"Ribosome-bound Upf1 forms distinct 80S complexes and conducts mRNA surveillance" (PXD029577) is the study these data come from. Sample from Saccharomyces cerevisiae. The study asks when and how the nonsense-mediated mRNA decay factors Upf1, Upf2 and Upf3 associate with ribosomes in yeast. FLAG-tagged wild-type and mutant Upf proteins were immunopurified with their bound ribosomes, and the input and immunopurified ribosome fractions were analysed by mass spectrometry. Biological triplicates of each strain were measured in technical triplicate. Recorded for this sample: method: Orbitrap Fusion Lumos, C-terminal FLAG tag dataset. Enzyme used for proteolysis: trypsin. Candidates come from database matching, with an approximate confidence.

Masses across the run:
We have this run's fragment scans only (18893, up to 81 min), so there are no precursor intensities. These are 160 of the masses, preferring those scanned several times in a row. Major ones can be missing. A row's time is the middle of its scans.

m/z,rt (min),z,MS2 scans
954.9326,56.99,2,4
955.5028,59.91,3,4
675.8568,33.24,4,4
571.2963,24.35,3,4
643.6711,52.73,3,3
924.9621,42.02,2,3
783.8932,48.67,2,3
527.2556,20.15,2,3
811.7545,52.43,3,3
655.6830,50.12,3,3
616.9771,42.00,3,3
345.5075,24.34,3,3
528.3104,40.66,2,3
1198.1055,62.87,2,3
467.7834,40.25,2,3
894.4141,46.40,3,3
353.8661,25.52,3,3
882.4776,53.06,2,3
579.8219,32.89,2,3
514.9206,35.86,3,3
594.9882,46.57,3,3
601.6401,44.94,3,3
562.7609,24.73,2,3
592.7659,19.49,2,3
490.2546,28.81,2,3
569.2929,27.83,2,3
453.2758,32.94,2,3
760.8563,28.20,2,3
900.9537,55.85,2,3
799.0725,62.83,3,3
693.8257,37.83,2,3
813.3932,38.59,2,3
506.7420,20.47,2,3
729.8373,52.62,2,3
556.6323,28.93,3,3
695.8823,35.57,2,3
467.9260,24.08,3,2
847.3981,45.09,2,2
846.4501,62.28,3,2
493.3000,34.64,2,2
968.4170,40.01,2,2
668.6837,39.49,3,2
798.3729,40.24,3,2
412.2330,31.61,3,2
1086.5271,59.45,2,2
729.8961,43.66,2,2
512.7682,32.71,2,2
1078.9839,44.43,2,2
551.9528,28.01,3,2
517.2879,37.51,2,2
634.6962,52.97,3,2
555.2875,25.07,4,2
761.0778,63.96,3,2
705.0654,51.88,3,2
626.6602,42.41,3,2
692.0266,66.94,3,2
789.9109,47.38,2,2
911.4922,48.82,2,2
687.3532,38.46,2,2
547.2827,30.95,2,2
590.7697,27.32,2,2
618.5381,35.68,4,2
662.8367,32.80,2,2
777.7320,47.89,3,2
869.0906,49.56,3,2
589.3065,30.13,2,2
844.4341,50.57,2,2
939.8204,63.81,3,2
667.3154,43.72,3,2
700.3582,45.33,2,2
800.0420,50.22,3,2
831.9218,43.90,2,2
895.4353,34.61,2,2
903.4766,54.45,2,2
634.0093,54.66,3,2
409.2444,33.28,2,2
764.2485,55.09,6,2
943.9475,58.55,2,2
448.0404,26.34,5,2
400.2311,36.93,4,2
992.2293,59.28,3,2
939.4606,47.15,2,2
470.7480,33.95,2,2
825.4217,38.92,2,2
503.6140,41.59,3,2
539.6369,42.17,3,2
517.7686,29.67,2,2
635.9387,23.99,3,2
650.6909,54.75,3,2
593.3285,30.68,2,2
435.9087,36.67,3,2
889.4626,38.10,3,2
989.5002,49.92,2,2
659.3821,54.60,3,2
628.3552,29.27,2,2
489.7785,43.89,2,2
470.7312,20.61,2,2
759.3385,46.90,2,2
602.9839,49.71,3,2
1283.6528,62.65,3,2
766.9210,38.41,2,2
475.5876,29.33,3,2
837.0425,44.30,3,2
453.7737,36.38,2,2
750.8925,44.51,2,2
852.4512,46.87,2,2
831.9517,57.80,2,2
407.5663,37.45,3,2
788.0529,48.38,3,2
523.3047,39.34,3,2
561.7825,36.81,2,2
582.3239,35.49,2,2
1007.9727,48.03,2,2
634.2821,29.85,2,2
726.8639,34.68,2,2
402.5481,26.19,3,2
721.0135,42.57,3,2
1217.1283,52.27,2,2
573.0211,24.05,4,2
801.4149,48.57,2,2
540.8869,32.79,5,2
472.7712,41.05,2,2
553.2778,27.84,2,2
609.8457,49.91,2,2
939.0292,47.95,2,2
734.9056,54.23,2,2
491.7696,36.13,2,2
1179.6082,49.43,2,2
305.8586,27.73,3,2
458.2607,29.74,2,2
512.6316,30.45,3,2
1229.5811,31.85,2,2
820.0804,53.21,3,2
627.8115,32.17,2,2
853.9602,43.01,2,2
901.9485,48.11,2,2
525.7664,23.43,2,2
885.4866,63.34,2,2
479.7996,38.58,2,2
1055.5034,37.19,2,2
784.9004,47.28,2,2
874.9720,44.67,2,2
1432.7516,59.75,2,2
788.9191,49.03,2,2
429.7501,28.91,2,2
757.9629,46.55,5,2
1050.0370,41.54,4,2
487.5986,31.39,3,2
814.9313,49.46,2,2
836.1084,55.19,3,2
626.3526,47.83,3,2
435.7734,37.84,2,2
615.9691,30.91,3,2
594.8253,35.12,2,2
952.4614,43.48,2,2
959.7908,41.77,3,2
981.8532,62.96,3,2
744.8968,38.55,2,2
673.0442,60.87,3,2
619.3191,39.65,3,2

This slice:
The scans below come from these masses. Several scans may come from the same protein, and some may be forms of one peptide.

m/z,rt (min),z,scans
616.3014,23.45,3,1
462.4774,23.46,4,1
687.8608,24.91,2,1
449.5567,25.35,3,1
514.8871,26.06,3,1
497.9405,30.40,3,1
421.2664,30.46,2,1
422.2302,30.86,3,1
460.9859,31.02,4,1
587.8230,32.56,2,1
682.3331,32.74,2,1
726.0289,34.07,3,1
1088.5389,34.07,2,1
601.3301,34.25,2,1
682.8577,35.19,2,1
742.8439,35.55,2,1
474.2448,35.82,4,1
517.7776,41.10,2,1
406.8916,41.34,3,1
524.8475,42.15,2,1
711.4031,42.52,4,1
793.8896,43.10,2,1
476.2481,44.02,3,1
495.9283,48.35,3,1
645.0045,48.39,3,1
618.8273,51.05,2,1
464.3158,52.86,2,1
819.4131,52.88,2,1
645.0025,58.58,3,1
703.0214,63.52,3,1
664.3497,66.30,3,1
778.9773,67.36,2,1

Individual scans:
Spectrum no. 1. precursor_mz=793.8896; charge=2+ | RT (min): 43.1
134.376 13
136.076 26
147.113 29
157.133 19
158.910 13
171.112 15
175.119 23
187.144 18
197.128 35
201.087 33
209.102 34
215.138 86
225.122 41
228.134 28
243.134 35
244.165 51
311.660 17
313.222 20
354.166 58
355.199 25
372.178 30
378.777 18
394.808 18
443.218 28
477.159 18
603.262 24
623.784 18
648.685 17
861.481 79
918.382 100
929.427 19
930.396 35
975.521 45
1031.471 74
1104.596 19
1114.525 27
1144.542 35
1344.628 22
Proposed peptide: EIEAIIWEDDEPK [0.90]
Protein: Lysine-specific permease (LYP1, P32487)
What each peak is: 147.11 is y1 +K | 244.17 is y2 +P | 603.26 is y5 +DDE | 918.38 is y7 +WE | 1031.47 is y8 +I | 1144.54 is y9 +I | 1344.63 is y11 +EA | 243.13 is b2 +EI | 372.18 is b3 +E | 443.22 is b4 +A | 355.20 is y3-H2O | 225.12 is b2-H2O | 354.17 is b3-H2O | 215.14 is a2 | 201.09 is int EA

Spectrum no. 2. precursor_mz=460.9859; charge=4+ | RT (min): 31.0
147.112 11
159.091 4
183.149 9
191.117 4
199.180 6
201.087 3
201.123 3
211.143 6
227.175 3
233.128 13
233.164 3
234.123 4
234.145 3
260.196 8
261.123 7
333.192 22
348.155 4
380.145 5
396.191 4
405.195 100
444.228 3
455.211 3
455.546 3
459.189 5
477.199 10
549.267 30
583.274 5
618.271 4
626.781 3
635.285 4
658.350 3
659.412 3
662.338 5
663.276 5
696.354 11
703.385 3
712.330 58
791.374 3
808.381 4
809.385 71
Proposed peptide: FANEIHDIGSVSHSLSK [0.90]
Protein: Serine/threonine-protein kinase PSK2 (PSK2, Q08217)
What each peak is: 147.11 is y1 +K | 234.15 is y2 +S | 658.35 is y6 | 712.33 is b6 | 348.16 is b6-NH3(2+) | 583.27 is b11-H2O(2+) | 191.12 is a2

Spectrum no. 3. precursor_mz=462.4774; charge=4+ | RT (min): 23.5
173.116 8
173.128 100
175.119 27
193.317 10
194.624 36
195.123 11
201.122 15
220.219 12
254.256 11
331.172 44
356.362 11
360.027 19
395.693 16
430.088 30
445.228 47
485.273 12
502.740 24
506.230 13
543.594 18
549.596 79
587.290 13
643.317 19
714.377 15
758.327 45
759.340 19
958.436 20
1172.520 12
Proposed peptide: SLLRDEEDVEGTDGRR [0.99]
Protein: Probable ATP-dependent permease (ADP1, P25371)
What each peak is: 175.12 is y1 +R | 194.62 is y3(2+) +GR | 331.17 is y6(2+) +GTD | 395.69 is y7(2+) +E | 445.23 is y8(2+) +V | 502.74 is y9(2+) +D | 549.60 is y14(3+) | 587.29 is y15(3+) +L | 201.12 is b2 +SL | 714.38 is b6 | 173.13 is a2

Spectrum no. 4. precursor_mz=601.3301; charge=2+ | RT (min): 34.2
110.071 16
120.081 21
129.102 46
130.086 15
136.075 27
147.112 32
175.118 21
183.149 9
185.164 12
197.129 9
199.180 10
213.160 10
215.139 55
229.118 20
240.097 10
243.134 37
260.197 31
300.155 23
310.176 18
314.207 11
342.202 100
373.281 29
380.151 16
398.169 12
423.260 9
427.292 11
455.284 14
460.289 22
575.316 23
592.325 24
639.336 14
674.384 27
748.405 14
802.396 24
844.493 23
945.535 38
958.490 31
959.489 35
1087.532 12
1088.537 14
Proposed peptide: QQTGLVDAITR [0.99]
Protein: Pre-mRNA-splicing factor SNU114 (SNU114, P36048)
What each peak is: 175.12 is y1 +R | 460.29 is y4 +AIT | 575.32 is y5 +D | 674.38 is y6 +V | 844.49 is y8 +GL | 945.54 is y9 +T | 240.10 is b2-NH3 | 398.17 is b4-NH3 | 592.33 is precursor-H2O(2+) | 300.16 is int DAI

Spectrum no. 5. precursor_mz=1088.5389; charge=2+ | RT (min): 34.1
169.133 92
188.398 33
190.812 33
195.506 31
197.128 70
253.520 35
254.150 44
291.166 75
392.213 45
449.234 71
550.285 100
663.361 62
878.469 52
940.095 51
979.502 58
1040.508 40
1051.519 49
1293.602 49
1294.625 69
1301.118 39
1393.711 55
Proposed peptide: VPVGNSTEVENATSQLTGTSGK [0.90]
Protein: Lipoyl synthase, mitochondrial (LIP5, P32875)
What each peak is: 291.17 is y3 +SGK | 392.21 is y4 +T | 449.23 is y5 +G | 550.29 is y6 +T | 663.36 is y7 +L | 979.50 is y10 +TSQ | 197.13 is b2 +VP | 169.13 is a2 | 254.15 is int PVG

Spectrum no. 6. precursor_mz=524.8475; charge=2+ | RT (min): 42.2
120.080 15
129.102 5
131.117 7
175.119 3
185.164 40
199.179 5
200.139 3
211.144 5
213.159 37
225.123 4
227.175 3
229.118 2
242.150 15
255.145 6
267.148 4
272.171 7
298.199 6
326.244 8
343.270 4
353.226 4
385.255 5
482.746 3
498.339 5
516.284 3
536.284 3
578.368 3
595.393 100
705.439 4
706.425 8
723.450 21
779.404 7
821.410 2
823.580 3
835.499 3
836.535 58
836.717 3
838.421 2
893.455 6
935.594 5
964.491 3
Proposed peptide: IVLQPLLPR [0.99]
Protein: Pre-mRNA-splicing factor SNU114 (SNU114, P36048)
What each peak is: 175.12 is y1 +R | 272.17 is y2 +P | 385.26 is y3 +L | 498.34 is y4 +L | 595.39 is y5 +P | 298.20 is y5(2+) | 723.45 is y6 +Q | 836.54 is y7 +L | 935.59 is y8 +V | 213.16 is b2 +IV | 326.24 is b3 +L | 255.15 is y2-NH3 | 578.37 is y5-NH3 | 706.43 is y6-NH3 | 185.16 is a2 | 199.18 is int LL-CO | 211.14 is int PL | 227.18 is int LL | 242.15 is int LQ

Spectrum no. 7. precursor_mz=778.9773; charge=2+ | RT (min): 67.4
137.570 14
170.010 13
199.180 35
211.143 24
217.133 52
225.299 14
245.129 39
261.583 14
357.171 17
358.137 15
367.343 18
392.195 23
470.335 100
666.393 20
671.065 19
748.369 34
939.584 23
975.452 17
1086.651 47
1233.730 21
Proposed peptide: LLPFFNEIIPLIK [0.90]
Protein: Pre-mRNA-processing factor 31 (PRP31, P49704)
What each peak is: 470.34 is y4 | 939.58 is y8 | 1086.65 is y9 +F | 1233.73 is y10 +F | 199.18 is a2 | 211.14 is int LP | 217.13 is int PF-CO | 245.13 is int PF | 392.20 is int PFF | 748.37 is int PFFNEI

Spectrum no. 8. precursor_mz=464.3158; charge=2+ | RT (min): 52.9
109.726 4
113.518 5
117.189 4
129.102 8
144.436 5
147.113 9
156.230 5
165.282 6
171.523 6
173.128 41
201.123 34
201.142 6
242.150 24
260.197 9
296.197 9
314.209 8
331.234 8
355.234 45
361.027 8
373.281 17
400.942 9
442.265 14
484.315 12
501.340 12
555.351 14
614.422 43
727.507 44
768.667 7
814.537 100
Proposed peptide: LSIIQIIK [0.95]
Protein: Alpha-factor-transporting ATPase (STE6, P12866) (or a close relative)
What each peak is: 147.11 is y1 +K | 260.20 is y2 +I | 373.28 is y3 +I | 501.34 is y4 +Q | 614.42 is y5 +I | 727.51 is y6 +I | 814.54 is y7 +S | 201.12 is b2 +LS | 314.21 is b3 +I | 555.35 is b5 +IQ | 129.10 is y1-H2O | 484.32 is y4-NH3 | 296.20 is b3-H2O | 173.13 is a2 | 242.15 is int IQ | 355.23 is int IIQ | 442.27 is int SIIQ

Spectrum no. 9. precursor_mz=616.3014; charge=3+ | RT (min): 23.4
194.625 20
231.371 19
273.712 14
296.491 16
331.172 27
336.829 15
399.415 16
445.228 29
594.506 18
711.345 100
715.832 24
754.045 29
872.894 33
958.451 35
The same neutral mass as scan 3, at another charge and at about the same time. The peaks in common include scan 3's y3(2+), y6(2+) and y8(2+).
Proposed peptide: SLLRDEEDVEGTDGRR [0.60]
Protein: Probable ATP-dependent permease (ADP1, P25371), if the peptide is right
What each peak is: 194.63 is y3(2+) +GRR | 331.17 is y6(2+) +GTD | 445.23 is y8(2+) +VE | 958.45 is b8

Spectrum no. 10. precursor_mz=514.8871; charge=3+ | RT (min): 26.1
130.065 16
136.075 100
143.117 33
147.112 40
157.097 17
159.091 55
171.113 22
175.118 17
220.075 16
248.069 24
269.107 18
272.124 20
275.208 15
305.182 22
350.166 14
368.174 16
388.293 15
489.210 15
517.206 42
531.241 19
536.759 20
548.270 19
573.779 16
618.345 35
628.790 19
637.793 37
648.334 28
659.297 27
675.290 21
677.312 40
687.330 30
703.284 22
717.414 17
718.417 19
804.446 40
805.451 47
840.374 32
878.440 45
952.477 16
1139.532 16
Proposed peptide: HTDYWYEQDSAK [0.99]
Protein: DNA-directed RNA polymerase II subunit RPB3 (RPB3, P16370)
What each peak is: 147.11 is y1 +K | 305.18 is y3 +SA | 548.27 is y5 +QD | 677.31 is y6 +E | 840.37 is y7 +Y | 517.21 is b4 | 703.28 is b5 +W | 531.24 is y5-NH3 | 659.30 is y6-H2O | 489.21 is a4 | 675.29 is a5 | 136.08 is Imm-Y | 159.09 is Imm-W

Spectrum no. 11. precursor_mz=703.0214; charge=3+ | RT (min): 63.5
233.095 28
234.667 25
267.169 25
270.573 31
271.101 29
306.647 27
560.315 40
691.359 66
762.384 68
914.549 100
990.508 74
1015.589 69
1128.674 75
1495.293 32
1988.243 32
Proposed peptide: DNVDFILSNVDLAMANSLR [0.60]
Protein: DNA-directed RNA polymerase II subunit RPB3 (RPB3, P16370), if the peptide is right
What each peak is: 560.32 is y5 | 691.36 is y6 +M | 762.38 is y7 +A | 990.51 is y9 +DL

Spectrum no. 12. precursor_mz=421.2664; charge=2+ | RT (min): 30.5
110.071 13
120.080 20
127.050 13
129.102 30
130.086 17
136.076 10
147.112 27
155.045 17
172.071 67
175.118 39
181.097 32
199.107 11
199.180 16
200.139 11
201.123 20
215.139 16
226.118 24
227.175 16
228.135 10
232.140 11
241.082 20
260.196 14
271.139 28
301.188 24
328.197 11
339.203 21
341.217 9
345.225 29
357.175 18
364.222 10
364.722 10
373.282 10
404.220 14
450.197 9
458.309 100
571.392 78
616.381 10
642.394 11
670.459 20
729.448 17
Proposed peptide: GNVIILGR [0.99]
Protein: Argininosuccinate synthase (ARG1, P22768)
What each peak is: 175.12 is y1 +R | 232.14 is y2 +G | 345.23 is y3 +L | 458.31 is y4 +I | 571.39 is y5 +I | 670.46 is y6 +V | 172.07 is b2 +GN | 271.14 is b3 +V | 328.20 is y3-NH3 | 155.05 is b2-NH3 | 199.18 is int II-CO | 227.18 is int II

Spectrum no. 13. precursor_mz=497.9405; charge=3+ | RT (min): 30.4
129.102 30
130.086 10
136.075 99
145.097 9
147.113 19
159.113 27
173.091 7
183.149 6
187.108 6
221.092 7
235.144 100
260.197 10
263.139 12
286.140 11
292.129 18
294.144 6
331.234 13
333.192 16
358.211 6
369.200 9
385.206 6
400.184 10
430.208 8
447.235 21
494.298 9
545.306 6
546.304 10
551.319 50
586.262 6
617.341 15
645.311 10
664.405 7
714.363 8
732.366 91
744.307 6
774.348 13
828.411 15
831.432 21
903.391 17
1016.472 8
Proposed peptide: VKVEEENIGYALK [0.99]
Protein: Alpha-factor-transporting ATPase (STE6, P12866)
What each peak is: 147.11 is y1 +K | 260.20 is y2 +L | 331.23 is y3 +A | 494.30 is y4 +Y | 551.32 is y5 +G | 664.41 is y6 +I | 714.36 is b6 | 828.41 is b7 +N | 129.10 is y1-H2O | 130.09 is y1-NH3 | 292.13 is int GYA | 136.08 is Imm-Y

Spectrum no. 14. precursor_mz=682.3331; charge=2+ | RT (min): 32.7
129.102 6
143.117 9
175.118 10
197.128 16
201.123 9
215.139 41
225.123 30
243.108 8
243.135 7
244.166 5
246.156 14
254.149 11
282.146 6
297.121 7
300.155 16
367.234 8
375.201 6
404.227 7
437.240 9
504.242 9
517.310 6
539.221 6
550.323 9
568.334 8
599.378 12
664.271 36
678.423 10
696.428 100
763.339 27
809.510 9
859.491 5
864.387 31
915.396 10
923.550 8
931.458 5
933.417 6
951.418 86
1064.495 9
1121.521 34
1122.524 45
Proposed peptide: ELGLSTVC(cam)EEAR [0.90]
Protein: Lipoyl synthase, mitochondrial (LIP5, P32875)
What each peak is: 175.12 is y1 +R | 246.16 is y2 +A | 375.20 is y3 +E | 504.24 is y4 +E | 664.27 is y5 +C(cam) | 763.34 is y6 +V | 864.39 is y7 +T | 951.42 is y8 +S | 1064.50 is y9 +L | 1121.52 is y10 +G | 243.14 is b2 +EL | 300.16 is b3 +G | 933.42 is y8-H2O | 225.12 is b2-H2O | 282.15 is b3-H2O | 215.14 is a2 | 201.12 is int LS | 1122.52 is y10 13C

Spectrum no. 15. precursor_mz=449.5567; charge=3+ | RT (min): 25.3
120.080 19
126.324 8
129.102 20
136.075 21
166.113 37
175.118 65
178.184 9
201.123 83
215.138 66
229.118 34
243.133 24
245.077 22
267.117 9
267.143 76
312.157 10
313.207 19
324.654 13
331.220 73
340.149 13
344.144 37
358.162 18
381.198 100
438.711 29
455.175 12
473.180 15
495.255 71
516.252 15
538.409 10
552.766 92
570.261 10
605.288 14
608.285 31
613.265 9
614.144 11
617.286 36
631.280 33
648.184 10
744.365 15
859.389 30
Proposed peptide: LEDIDIDSDRR [0.99]
Protein: Lysine-specific permease (LYP1, P32487)
What each peak is: 175.12 is y1 +R | 331.22 is y2 +R | 166.11 is y2(2+) | 267.14 is y4(2+) +SD | 324.65 is y5(2+) +D | 381.20 is y6(2+) +I | 438.71 is y7(2+) +D | 495.26 is y8(2+) +I | 552.77 is y9(2+) +D | 617.29 is y10(2+) +E | 243.13 is b2 +LE | 358.16 is b3 +D | 313.21 is y2-H2O | 516.25 is y4-NH3 | 631.28 is y5-NH3 | 744.37 is y6-NH3 | 859.39 is y7-NH3 | 608.29 is y10-H2O(2+) | 340.15 is b3-H2O | 215.14 is a2 | 201.12 is int DI-CO | 229.12 is int DI | 245.08 is int ED | 344.14 is int DID

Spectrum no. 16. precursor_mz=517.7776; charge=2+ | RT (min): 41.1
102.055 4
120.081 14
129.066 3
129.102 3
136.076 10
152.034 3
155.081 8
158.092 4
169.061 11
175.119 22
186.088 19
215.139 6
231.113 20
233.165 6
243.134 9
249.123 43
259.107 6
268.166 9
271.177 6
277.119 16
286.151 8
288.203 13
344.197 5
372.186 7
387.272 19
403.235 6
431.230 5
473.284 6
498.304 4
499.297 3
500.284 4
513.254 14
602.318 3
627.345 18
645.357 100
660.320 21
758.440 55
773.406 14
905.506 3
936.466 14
Proposed peptide: EFIEEVLR [0.99]
Protein: tRNA (guanine(26)-N(2))-dimethyltransferase, mitochondrial (TRM1, P15565)
What each peak is: 175.12 is y1 +R | 288.20 is y2 +L | 387.27 is y3 +V | 645.36 is y5 +EE | 758.44 is y6 +I | 905.51 is y7 +F | 277.12 is b2 +EF | 158.09 is y1-NH3 | 271.18 is y2-NH3 | 498.30 is y4-H2O | 627.35 is y5-H2O | 259.11 is b2-H2O | 102.06 is a1 | 249.12 is a2 | 215.14 is int IE-CO | 243.13 is int IE | 120.08 is Imm-F

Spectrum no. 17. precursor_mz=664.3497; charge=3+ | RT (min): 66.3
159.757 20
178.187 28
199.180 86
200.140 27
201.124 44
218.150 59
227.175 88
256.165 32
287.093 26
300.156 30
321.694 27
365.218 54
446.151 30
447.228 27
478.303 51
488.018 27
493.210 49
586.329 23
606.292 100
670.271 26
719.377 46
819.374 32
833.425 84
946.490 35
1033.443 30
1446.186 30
Proposed peptide: IIIPDMTNFLNILDC(cam)AK [0.90]
Protein: Ribosome biogenesis protein TSR1 (TSR1, Q07381)
What each peak is: 218.15 is y2 +AK | 493.21 is y4 +DC(cam) | 606.29 is y5 +L | 719.38 is y6 +I | 833.43 is y7 +N | 227.18 is b2 +II | 200.14 is y2-H2O | 201.12 is y2-NH3 | 199.18 is a2

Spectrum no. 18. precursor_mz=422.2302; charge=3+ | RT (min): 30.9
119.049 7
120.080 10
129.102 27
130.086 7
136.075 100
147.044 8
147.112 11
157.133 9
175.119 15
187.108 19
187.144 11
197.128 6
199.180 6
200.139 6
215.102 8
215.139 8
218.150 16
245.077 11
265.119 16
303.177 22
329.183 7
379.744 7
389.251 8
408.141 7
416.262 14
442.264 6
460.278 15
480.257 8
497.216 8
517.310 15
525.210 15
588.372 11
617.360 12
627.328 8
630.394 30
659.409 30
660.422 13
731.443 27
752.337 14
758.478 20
Proposed peptide: YEDVVAKLEAK [0.99]
Protein: Large ribosomal subunit protein uL13A (RPL16A, P26784)
What each peak is: 147.11 is y1 +K | 218.15 is y2 +A | 460.28 is y4 +LE | 588.37 is y5 +K | 659.41 is y6 +A | 758.48 is y7 +V | 379.74 is y7(2+) | 408.14 is b3 +YED | 129.10 is y1-H2O | 130.09 is y1-NH3 | 200.14 is y2-H2O | 329.18 is y3-H2O | 442.26 is y4-H2O | 265.12 is a2 | 187.11 is int DV-CO | 215.10 is int DV | 245.08 is int ED | 136.08 is Imm-Y

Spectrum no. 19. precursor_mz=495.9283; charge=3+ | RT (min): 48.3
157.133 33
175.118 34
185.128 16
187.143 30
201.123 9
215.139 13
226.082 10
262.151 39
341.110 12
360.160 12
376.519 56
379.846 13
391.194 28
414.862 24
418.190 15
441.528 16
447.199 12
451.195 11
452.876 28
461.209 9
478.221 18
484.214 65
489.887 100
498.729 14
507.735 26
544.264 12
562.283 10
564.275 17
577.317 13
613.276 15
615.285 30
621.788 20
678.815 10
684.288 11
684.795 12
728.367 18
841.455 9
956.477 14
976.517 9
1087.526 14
Proposed peptide: ALTLMDLIHTDSR [0.99]
Protein: Serine/threonine-protein kinase PSK1 (PSK1, P31374)
What each peak is: 175.12 is y1 +R | 262.15 is y2 +S | 478.22 is y4 +TD | 615.29 is y5 +H | 728.37 is y6 +I | 841.46 is y7 +L | 956.48 is y8 +D | 1087.53 is y9 +M | 544.26 is y9(2+) | 185.13 is b2 +AL | 157.13 is a2 | 360.16 is int LMD | 461.21 is int TLMD

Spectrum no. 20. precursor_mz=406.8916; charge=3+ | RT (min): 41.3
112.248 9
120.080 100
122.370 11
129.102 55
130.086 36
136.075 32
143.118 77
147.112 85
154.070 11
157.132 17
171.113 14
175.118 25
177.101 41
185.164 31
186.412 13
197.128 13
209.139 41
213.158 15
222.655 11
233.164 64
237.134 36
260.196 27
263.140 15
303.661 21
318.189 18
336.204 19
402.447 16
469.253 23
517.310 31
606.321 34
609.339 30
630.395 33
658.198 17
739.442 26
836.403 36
Proposed peptide: GLVLTEHFFR [0.99]
Protein: Serine/threonine-protein kinase PSK1 (PSK1, P31374) (or a close relative)
What each peak is: 175.12 is y1 +R | 469.25 is y3 +FF | 606.32 is y4 +H | 303.66 is y4(2+) | 836.40 is y6 +TE | 171.11 is b2 +GL | 143.12 is a2 | 120.08 is Imm-F

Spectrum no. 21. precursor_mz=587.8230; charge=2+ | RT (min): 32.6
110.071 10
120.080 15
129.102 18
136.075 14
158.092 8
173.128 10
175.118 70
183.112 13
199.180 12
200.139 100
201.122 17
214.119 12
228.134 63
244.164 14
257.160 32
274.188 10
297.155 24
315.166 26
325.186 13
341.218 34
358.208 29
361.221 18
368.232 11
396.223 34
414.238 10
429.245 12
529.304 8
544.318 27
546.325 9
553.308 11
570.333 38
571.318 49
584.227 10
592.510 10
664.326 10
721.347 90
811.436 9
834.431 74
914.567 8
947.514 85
Proposed peptide: NILLGSTDSVR [0.99]
Protein: Alpha-factor-transporting ATPase (STE6, P12866)
What each peak is: 175.12 is y1 +R | 274.19 is y2 +V | 361.22 is y3 +S | 664.33 is y6 +STD | 721.35 is y7 +G | 834.43 is y8 +L | 947.51 is y9 +L | 228.13 is b2 +NI | 341.22 is b3 +L | 158.09 is y1-NH3 | 257.16 is y2-NH3 | 200.14 is a2

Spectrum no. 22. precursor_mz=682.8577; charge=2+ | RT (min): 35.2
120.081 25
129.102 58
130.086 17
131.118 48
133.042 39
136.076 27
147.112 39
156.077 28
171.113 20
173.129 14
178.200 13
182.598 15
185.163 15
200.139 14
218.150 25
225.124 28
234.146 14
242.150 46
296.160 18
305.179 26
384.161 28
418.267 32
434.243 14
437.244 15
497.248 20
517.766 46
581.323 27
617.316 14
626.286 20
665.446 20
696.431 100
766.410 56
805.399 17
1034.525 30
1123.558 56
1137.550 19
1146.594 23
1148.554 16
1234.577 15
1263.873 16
Proposed peptide: LQEDIGQYIASK [0.99]
Protein: Pre-mRNA-processing factor 31 (PRP31, P49704)
What each peak is: 147.11 is y1 +K | 234.15 is y2 +S | 305.18 is y3 +A | 418.27 is y4 +I | 581.32 is y5 +Y | 766.41 is y7 +GQ | 1123.56 is y10 +EDI | 242.15 is b2 +LQ | 129.10 is y1-H2O | 130.09 is y1-NH3 | 1234.58 is y11-NH3 | 617.32 is y11-H2O(2+) | 225.12 is b2-NH3 | 136.08 is Imm-Y

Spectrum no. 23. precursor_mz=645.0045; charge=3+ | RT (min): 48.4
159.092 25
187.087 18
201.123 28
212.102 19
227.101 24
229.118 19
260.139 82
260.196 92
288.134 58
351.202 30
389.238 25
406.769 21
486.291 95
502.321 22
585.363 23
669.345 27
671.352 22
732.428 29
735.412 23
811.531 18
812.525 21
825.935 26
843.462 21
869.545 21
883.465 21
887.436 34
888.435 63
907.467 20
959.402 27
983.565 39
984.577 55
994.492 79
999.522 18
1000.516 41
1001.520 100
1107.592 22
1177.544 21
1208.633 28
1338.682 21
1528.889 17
Proposed peptide: APNTLVETLSGDFRGDLK [0.90]
Protein: Lipoyl synthase, mitochondrial (LIP5, P32875)
What each peak is: 260.20 is y2 +LK | 735.41 is y6 | 907.47 is y8 +GD | 994.49 is y9 +S | 1107.59 is y10 +L | 1208.63 is y11 +T | 669.35 is y12(2+) +E | 825.94 is y15(2+) +TLV

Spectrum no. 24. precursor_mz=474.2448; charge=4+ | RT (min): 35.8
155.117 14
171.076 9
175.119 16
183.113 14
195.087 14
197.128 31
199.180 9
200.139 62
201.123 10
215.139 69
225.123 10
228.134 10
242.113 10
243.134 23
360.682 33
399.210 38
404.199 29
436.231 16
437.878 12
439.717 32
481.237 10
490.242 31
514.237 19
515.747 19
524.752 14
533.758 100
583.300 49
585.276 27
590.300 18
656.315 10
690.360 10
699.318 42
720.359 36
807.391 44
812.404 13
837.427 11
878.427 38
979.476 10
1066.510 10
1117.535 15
Proposed peptide: NIELIGHGTFLNADHSR [0.99]
Protein: Ribosome biogenesis protein TSR1 (TSR1, Q07381)
What each peak is: 175.12 is y1 +R | 399.21 is y3 +HS | 514.24 is y4 +D | 585.28 is y5 +A | 699.32 is y6 +N | 812.40 is y7 +L | 1117.54 is y10 +GTF | 656.32 is y12(2+) +GH | 437.88 is y12(3+) | 228.13 is b2 +NI | 200.14 is a2
Probably mixed in: ELISTASHFNFR (3+), giving 243.13 is b2 | 436.23 is y3 | 583.30 is y4 | 720.36 is y5 | 807.39 is y6 | 878.43 is y7 | 979.48 is y8 | 1066.51 is y9

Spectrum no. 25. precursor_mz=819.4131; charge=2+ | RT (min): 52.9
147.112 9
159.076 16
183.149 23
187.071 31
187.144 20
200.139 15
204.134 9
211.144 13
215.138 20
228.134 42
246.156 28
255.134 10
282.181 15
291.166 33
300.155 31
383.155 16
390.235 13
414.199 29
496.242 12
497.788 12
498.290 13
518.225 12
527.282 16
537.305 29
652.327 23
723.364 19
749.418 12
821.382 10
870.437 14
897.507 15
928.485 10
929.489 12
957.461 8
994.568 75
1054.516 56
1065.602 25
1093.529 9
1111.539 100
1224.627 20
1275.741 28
Proposed peptide: DALNLGPSFADFVSGK [0.99]
Protein: Lipoyl synthase, mitochondrial (LIP5, P32875)
What each peak is: 147.11 is y1 +K | 204.13 is y2 +G | 291.17 is y3 +S | 390.24 is y4 +V | 537.31 is y5 +F | 652.33 is y6 +D | 723.36 is y7 +A | 870.44 is y8 +F | 957.46 is y9 +S | 1054.52 is y10 +P | 1111.54 is y11 +G | 1224.63 is y12 +L | 187.07 is b2 +DA | 300.16 is b3 +L | 414.20 is b4 +N | 527.28 is b5 +L | 1093.53 is y11-H2O | 159.08 is a2 | 200.14 is int LN-CO | 228.13 is int LN | 518.23 is int PSFAD

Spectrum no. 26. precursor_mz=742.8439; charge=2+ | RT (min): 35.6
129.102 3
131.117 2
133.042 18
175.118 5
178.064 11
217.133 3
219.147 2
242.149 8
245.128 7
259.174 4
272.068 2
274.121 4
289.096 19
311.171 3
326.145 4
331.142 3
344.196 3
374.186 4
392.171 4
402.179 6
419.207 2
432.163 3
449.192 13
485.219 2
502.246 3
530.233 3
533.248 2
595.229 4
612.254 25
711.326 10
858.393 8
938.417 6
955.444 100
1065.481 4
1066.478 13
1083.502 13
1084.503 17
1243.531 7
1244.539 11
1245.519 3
Proposed peptide: IGAC(cam)KFVC(cam)VDC(cam)R [0.90]
Protein: Argininosuccinate synthase (ARG1, P22768)
What each peak is: 175.12 is y1 +R | 1083.50 is y8 | 1243.53 is y9 +C(cam) | 242.15 is b3 +IGA | 402.18 is b4 +C(cam) | 432.16 is y3-H2O | 1066.48 is y8-NH3 | 533.25 is y8-H2O(2+) | 374.19 is a4 | 133.04 is Imm-C(cam) | 1084.50 is y8 13C

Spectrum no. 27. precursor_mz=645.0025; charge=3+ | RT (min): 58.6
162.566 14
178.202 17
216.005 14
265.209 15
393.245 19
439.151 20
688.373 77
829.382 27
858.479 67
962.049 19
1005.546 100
Proposed peptide: AANDLAC(cam)LVFGISQNAIR [0.60]
Protein: Serine/threonine-protein kinase PSK1 (PSK1, P31374), if the peptide is right
What each peak is: 688.37 is y6 | 858.48 is y8 +GI | 1005.55 is y9 +F | 829.38 is b8

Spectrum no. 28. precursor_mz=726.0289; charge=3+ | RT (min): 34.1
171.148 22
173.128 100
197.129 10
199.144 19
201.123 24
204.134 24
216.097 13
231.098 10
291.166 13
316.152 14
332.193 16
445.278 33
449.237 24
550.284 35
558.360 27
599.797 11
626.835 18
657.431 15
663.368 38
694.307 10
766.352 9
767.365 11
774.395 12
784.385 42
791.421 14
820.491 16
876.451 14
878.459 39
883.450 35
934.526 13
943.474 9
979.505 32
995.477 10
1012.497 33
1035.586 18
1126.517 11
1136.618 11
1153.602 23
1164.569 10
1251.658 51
The same neutral mass as scan 5, in a different charge state and at about the same time. The peaks in common include scan 5's b2, y3, y5, y6, y7 and y10.
Proposed peptide: VPVGNSTEVENATSQLTGTSGK [0.99]
Protein: Lipoyl synthase, mitochondrial (LIP5, P32875)
What each peak is: 204.13 is y2 +GK | 291.17 is y3 +S | 449.24 is y5 +GT | 550.28 is y6 +T | 663.37 is y7 +L | 332.19 is y7(2+) | 791.42 is y8 +Q | 878.46 is y9 +S | 979.51 is y10 +T | 197.13 is b2 +VP | 784.39 is b8 | 883.45 is b9 +V | 1012.50 is b10 +E | 774.40 is y8-NH3 | 767.37 is b8-NH3 | 995.48 is b10-NH3 | 216.10 is int SQ | 231.10 is int TE

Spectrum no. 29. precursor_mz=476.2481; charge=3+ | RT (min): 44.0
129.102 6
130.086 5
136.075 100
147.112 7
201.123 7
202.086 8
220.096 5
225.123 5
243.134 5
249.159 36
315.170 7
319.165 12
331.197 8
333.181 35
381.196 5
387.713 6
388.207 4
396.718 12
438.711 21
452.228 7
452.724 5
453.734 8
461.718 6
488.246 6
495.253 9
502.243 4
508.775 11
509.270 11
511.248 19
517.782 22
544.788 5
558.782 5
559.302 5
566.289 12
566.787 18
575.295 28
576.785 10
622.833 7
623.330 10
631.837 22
Proposed peptide: LYKNENNYIQK [0.55]
Protein: Monoglyceride lipase (YJU3, P28321), if the peptide is right
What each peak is: 147.11 is y1 +K | 333.18 is y5(2+) | 438.71 is b7(2+) | 576.79 is b9(2+) +YI | 129.10 is y1-H2O | 130.09 is y1-NH3 | 566.79 is y9-H2O(2+) | 511.25 is b8-H2O(2+) | 249.16 is a2 | 136.08 is Imm-Y

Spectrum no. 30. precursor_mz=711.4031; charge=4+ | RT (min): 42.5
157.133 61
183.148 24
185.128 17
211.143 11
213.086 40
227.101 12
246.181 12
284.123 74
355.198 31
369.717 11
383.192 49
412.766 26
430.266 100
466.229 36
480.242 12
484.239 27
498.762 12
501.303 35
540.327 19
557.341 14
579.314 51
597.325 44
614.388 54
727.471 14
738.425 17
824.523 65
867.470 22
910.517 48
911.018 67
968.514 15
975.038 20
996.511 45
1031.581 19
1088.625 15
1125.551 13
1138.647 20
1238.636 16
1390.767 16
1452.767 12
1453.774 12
Proposed peptide: TGPKALPDAVTIIEPKEEEPILAPSVK [0.60]
Protein: Small ribosomal subunit protein uS3 (RPS3, P05750), if the peptide is right
What each peak is: 246.18 is y2 +VK | 430.27 is y4 +PS | 501.30 is y5 +A | 614.39 is y6 +L | 727.47 is y7 +I | 824.52 is y8 +P | 412.77 is y8(2+) | 597.33 is y11-H2O(2+) | 284.12 is int PDA | 355.20 is int EPK | 383.19 is int PDAV | 484.24 is int EPKE

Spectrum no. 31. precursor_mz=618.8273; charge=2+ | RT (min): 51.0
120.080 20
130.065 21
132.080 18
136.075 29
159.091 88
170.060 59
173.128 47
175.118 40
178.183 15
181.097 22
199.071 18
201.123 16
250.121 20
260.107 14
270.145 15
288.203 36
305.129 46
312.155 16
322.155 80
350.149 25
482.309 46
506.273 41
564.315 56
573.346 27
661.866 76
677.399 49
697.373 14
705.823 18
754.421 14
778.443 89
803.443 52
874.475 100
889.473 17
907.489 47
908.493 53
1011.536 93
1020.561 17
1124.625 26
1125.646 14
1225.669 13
Proposed peptide: ESLETLFEIR [0.99]
Protein: Pre-mRNA-splicing factor CWC22 (CWC22, P53333)
What each peak is: 175.12 is y1 +R | 288.20 is y2 +I | 564.32 is y4 +FE | 677.40 is y5 +L | 778.44 is y6 +T | 907.49 is y7 +E | 889.47 is y7-H2O | 199.07 is b2-H2O | 312.16 is b3-H2O | 120.08 is Imm-F | 908.49 is y7 13C
Probably mixed in: WYLAPTLHATEWLVR (3+), giving 350.15 is b2 | 803.44 is y6 | 874.48 is y7 | 1011.54 is y8 | 1124.63 is y9 | 1225.67 is y10

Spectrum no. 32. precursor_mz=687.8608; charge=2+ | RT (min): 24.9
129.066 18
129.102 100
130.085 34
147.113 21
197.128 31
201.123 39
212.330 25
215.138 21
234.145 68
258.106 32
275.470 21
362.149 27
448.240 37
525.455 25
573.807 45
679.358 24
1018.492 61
Proposed peptide: DIKDENVIVDSK [0.90]
Protein: Serine/threonine-protein kinase PSK1 (PSK1, P31374)
What each peak is: 147.11 is y1 +K | 234.15 is y2 +S | 448.24 is y4 +VD | 573.81 is y10(2+) | 129.10 is y1-H2O | 130.09 is y1-NH3 | 201.12 is a2

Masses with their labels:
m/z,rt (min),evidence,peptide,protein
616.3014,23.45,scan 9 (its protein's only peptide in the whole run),SLLRDEEDVEGTDGRR (uncertain),"ADP1, if the peptide is right (rests on one peptide)"
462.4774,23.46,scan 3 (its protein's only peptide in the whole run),SLLRDEEDVEGTDGRR,ADP1 (rests on one peptide)
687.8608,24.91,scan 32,DIKDENVIVDSK,PSK1
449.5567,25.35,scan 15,LEDIDIDSDRR,LYP1
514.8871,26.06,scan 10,HTDYWYEQDSAK,RPB3
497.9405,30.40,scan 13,VKVEEENIGYALK,STE6
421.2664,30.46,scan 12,GNVIILGR,ARG1
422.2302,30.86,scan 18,YEDVVAKLEAK,RPL16A
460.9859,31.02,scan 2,FANEIHDIGSVSHSLSK,PSK2
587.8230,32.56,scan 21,NILLGSTDSVR,STE6
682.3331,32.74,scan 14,ELGLSTVC(cam)EEAR,LIP5
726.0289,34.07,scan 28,VPVGNSTEVENATSQLTGTSGK,LIP5
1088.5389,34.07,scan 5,VPVGNSTEVENATSQLTGTSGK,LIP5
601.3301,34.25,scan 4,QQTGLVDAITR,SNU114
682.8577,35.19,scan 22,LQEDIGQYIASK,PRP31
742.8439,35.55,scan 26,IGAC(cam)KFVC(cam)VDC(cam)R,ARG1
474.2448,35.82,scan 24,NIELIGHGTFLNADHSR,TSR1
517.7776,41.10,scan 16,EFIEEVLR,TRM1
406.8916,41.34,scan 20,GLVLTEHFFR,PSK1 (or a close relative)
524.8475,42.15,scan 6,IVLQPLLPR,SNU114
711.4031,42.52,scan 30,TGPKALPDAVTIIEPKEEEPILAPSVK (uncertain),"RPS3, if the peptide is right"
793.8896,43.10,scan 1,EIEAIIWEDDEPK,LYP1
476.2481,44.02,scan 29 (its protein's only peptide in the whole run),LYKNENNYIQK (uncertain),"YJU3, if the peptide is right (rests on one peptide)"
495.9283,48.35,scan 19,ALTLMDLIHTDSR,PSK1
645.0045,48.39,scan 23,APNTLVETLSGDFRGDLK,LIP5
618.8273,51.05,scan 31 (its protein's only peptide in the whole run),ESLETLFEIR,CWC22 (rests on one peptide)
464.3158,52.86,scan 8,LSIIQIIK,STE6 (or a close relative)
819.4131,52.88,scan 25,DALNLGPSFADFVSGK,LIP5
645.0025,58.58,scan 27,AANDLAC(cam)LVFGISQNAIR (uncertain),"PSK1, if the peptide is right"
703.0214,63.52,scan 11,DNVDFILSNVDLAMANSLR (uncertain),"RPB3, if the peptide is right"
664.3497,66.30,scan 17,IIIPDMTNFLNILDC(cam)AK,TSR1
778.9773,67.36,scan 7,LLPFFNEIIPLIK,PRP31

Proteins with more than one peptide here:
- Scans 1 and 15: 2 peptides of Lysine-specific permease (LYP1, P32487). These scans cover residues 577-600 of its 611 residues.
- Scans 4 and 6: 2 peptides of Pre-mRNA-splicing factor SNU114 (SNU114, P36048). These scans cover residues 431-441 and 605-613 of its 1008 residues.
- Scans 5, 14, 23, 25 and 28: 4 peptides of Lipoyl synthase, mitochondrial (LIP5, P32875). These scans cover residues 48-69, 83-98, 143-154 and 248-265 of its 414 residues.
- Scans 7 and 22: 2 peptides of Pre-mRNA-processing factor 31 (PRP31, P49704). These scans cover residues 94-106 and 210-221 of its 494 residues.
- Scans 8, 13 and 21: 3 peptides of Alpha-factor-transporting ATPase (STE6, P12866). These scans cover residues 452-462, 672-684 and 698-705 of its 1290 residues. 1 of the peptides could also come from a close relative.
- Scans 12 and 26: 2 peptides of Argininosuccinate synthase (ARG1, P22768). These scans cover residues 53-64 and 360-367 of its 420 residues.
- Scans 17 and 24: 2 peptides of Ribosome biogenesis protein TSR1 (TSR1, Q07381). These scans cover residues 137-153 and 679-695 of its 788 residues.
- Scans 19, 20 and 32: 3 peptides of Serine/threonine-protein kinase PSK1 (PSK1, P31374). These scans cover residues 494-506, 815-824 and 1230-1241 of its 1356 residues. 1 of the peptides could also come from a close relative. Scan 27 may belong here too.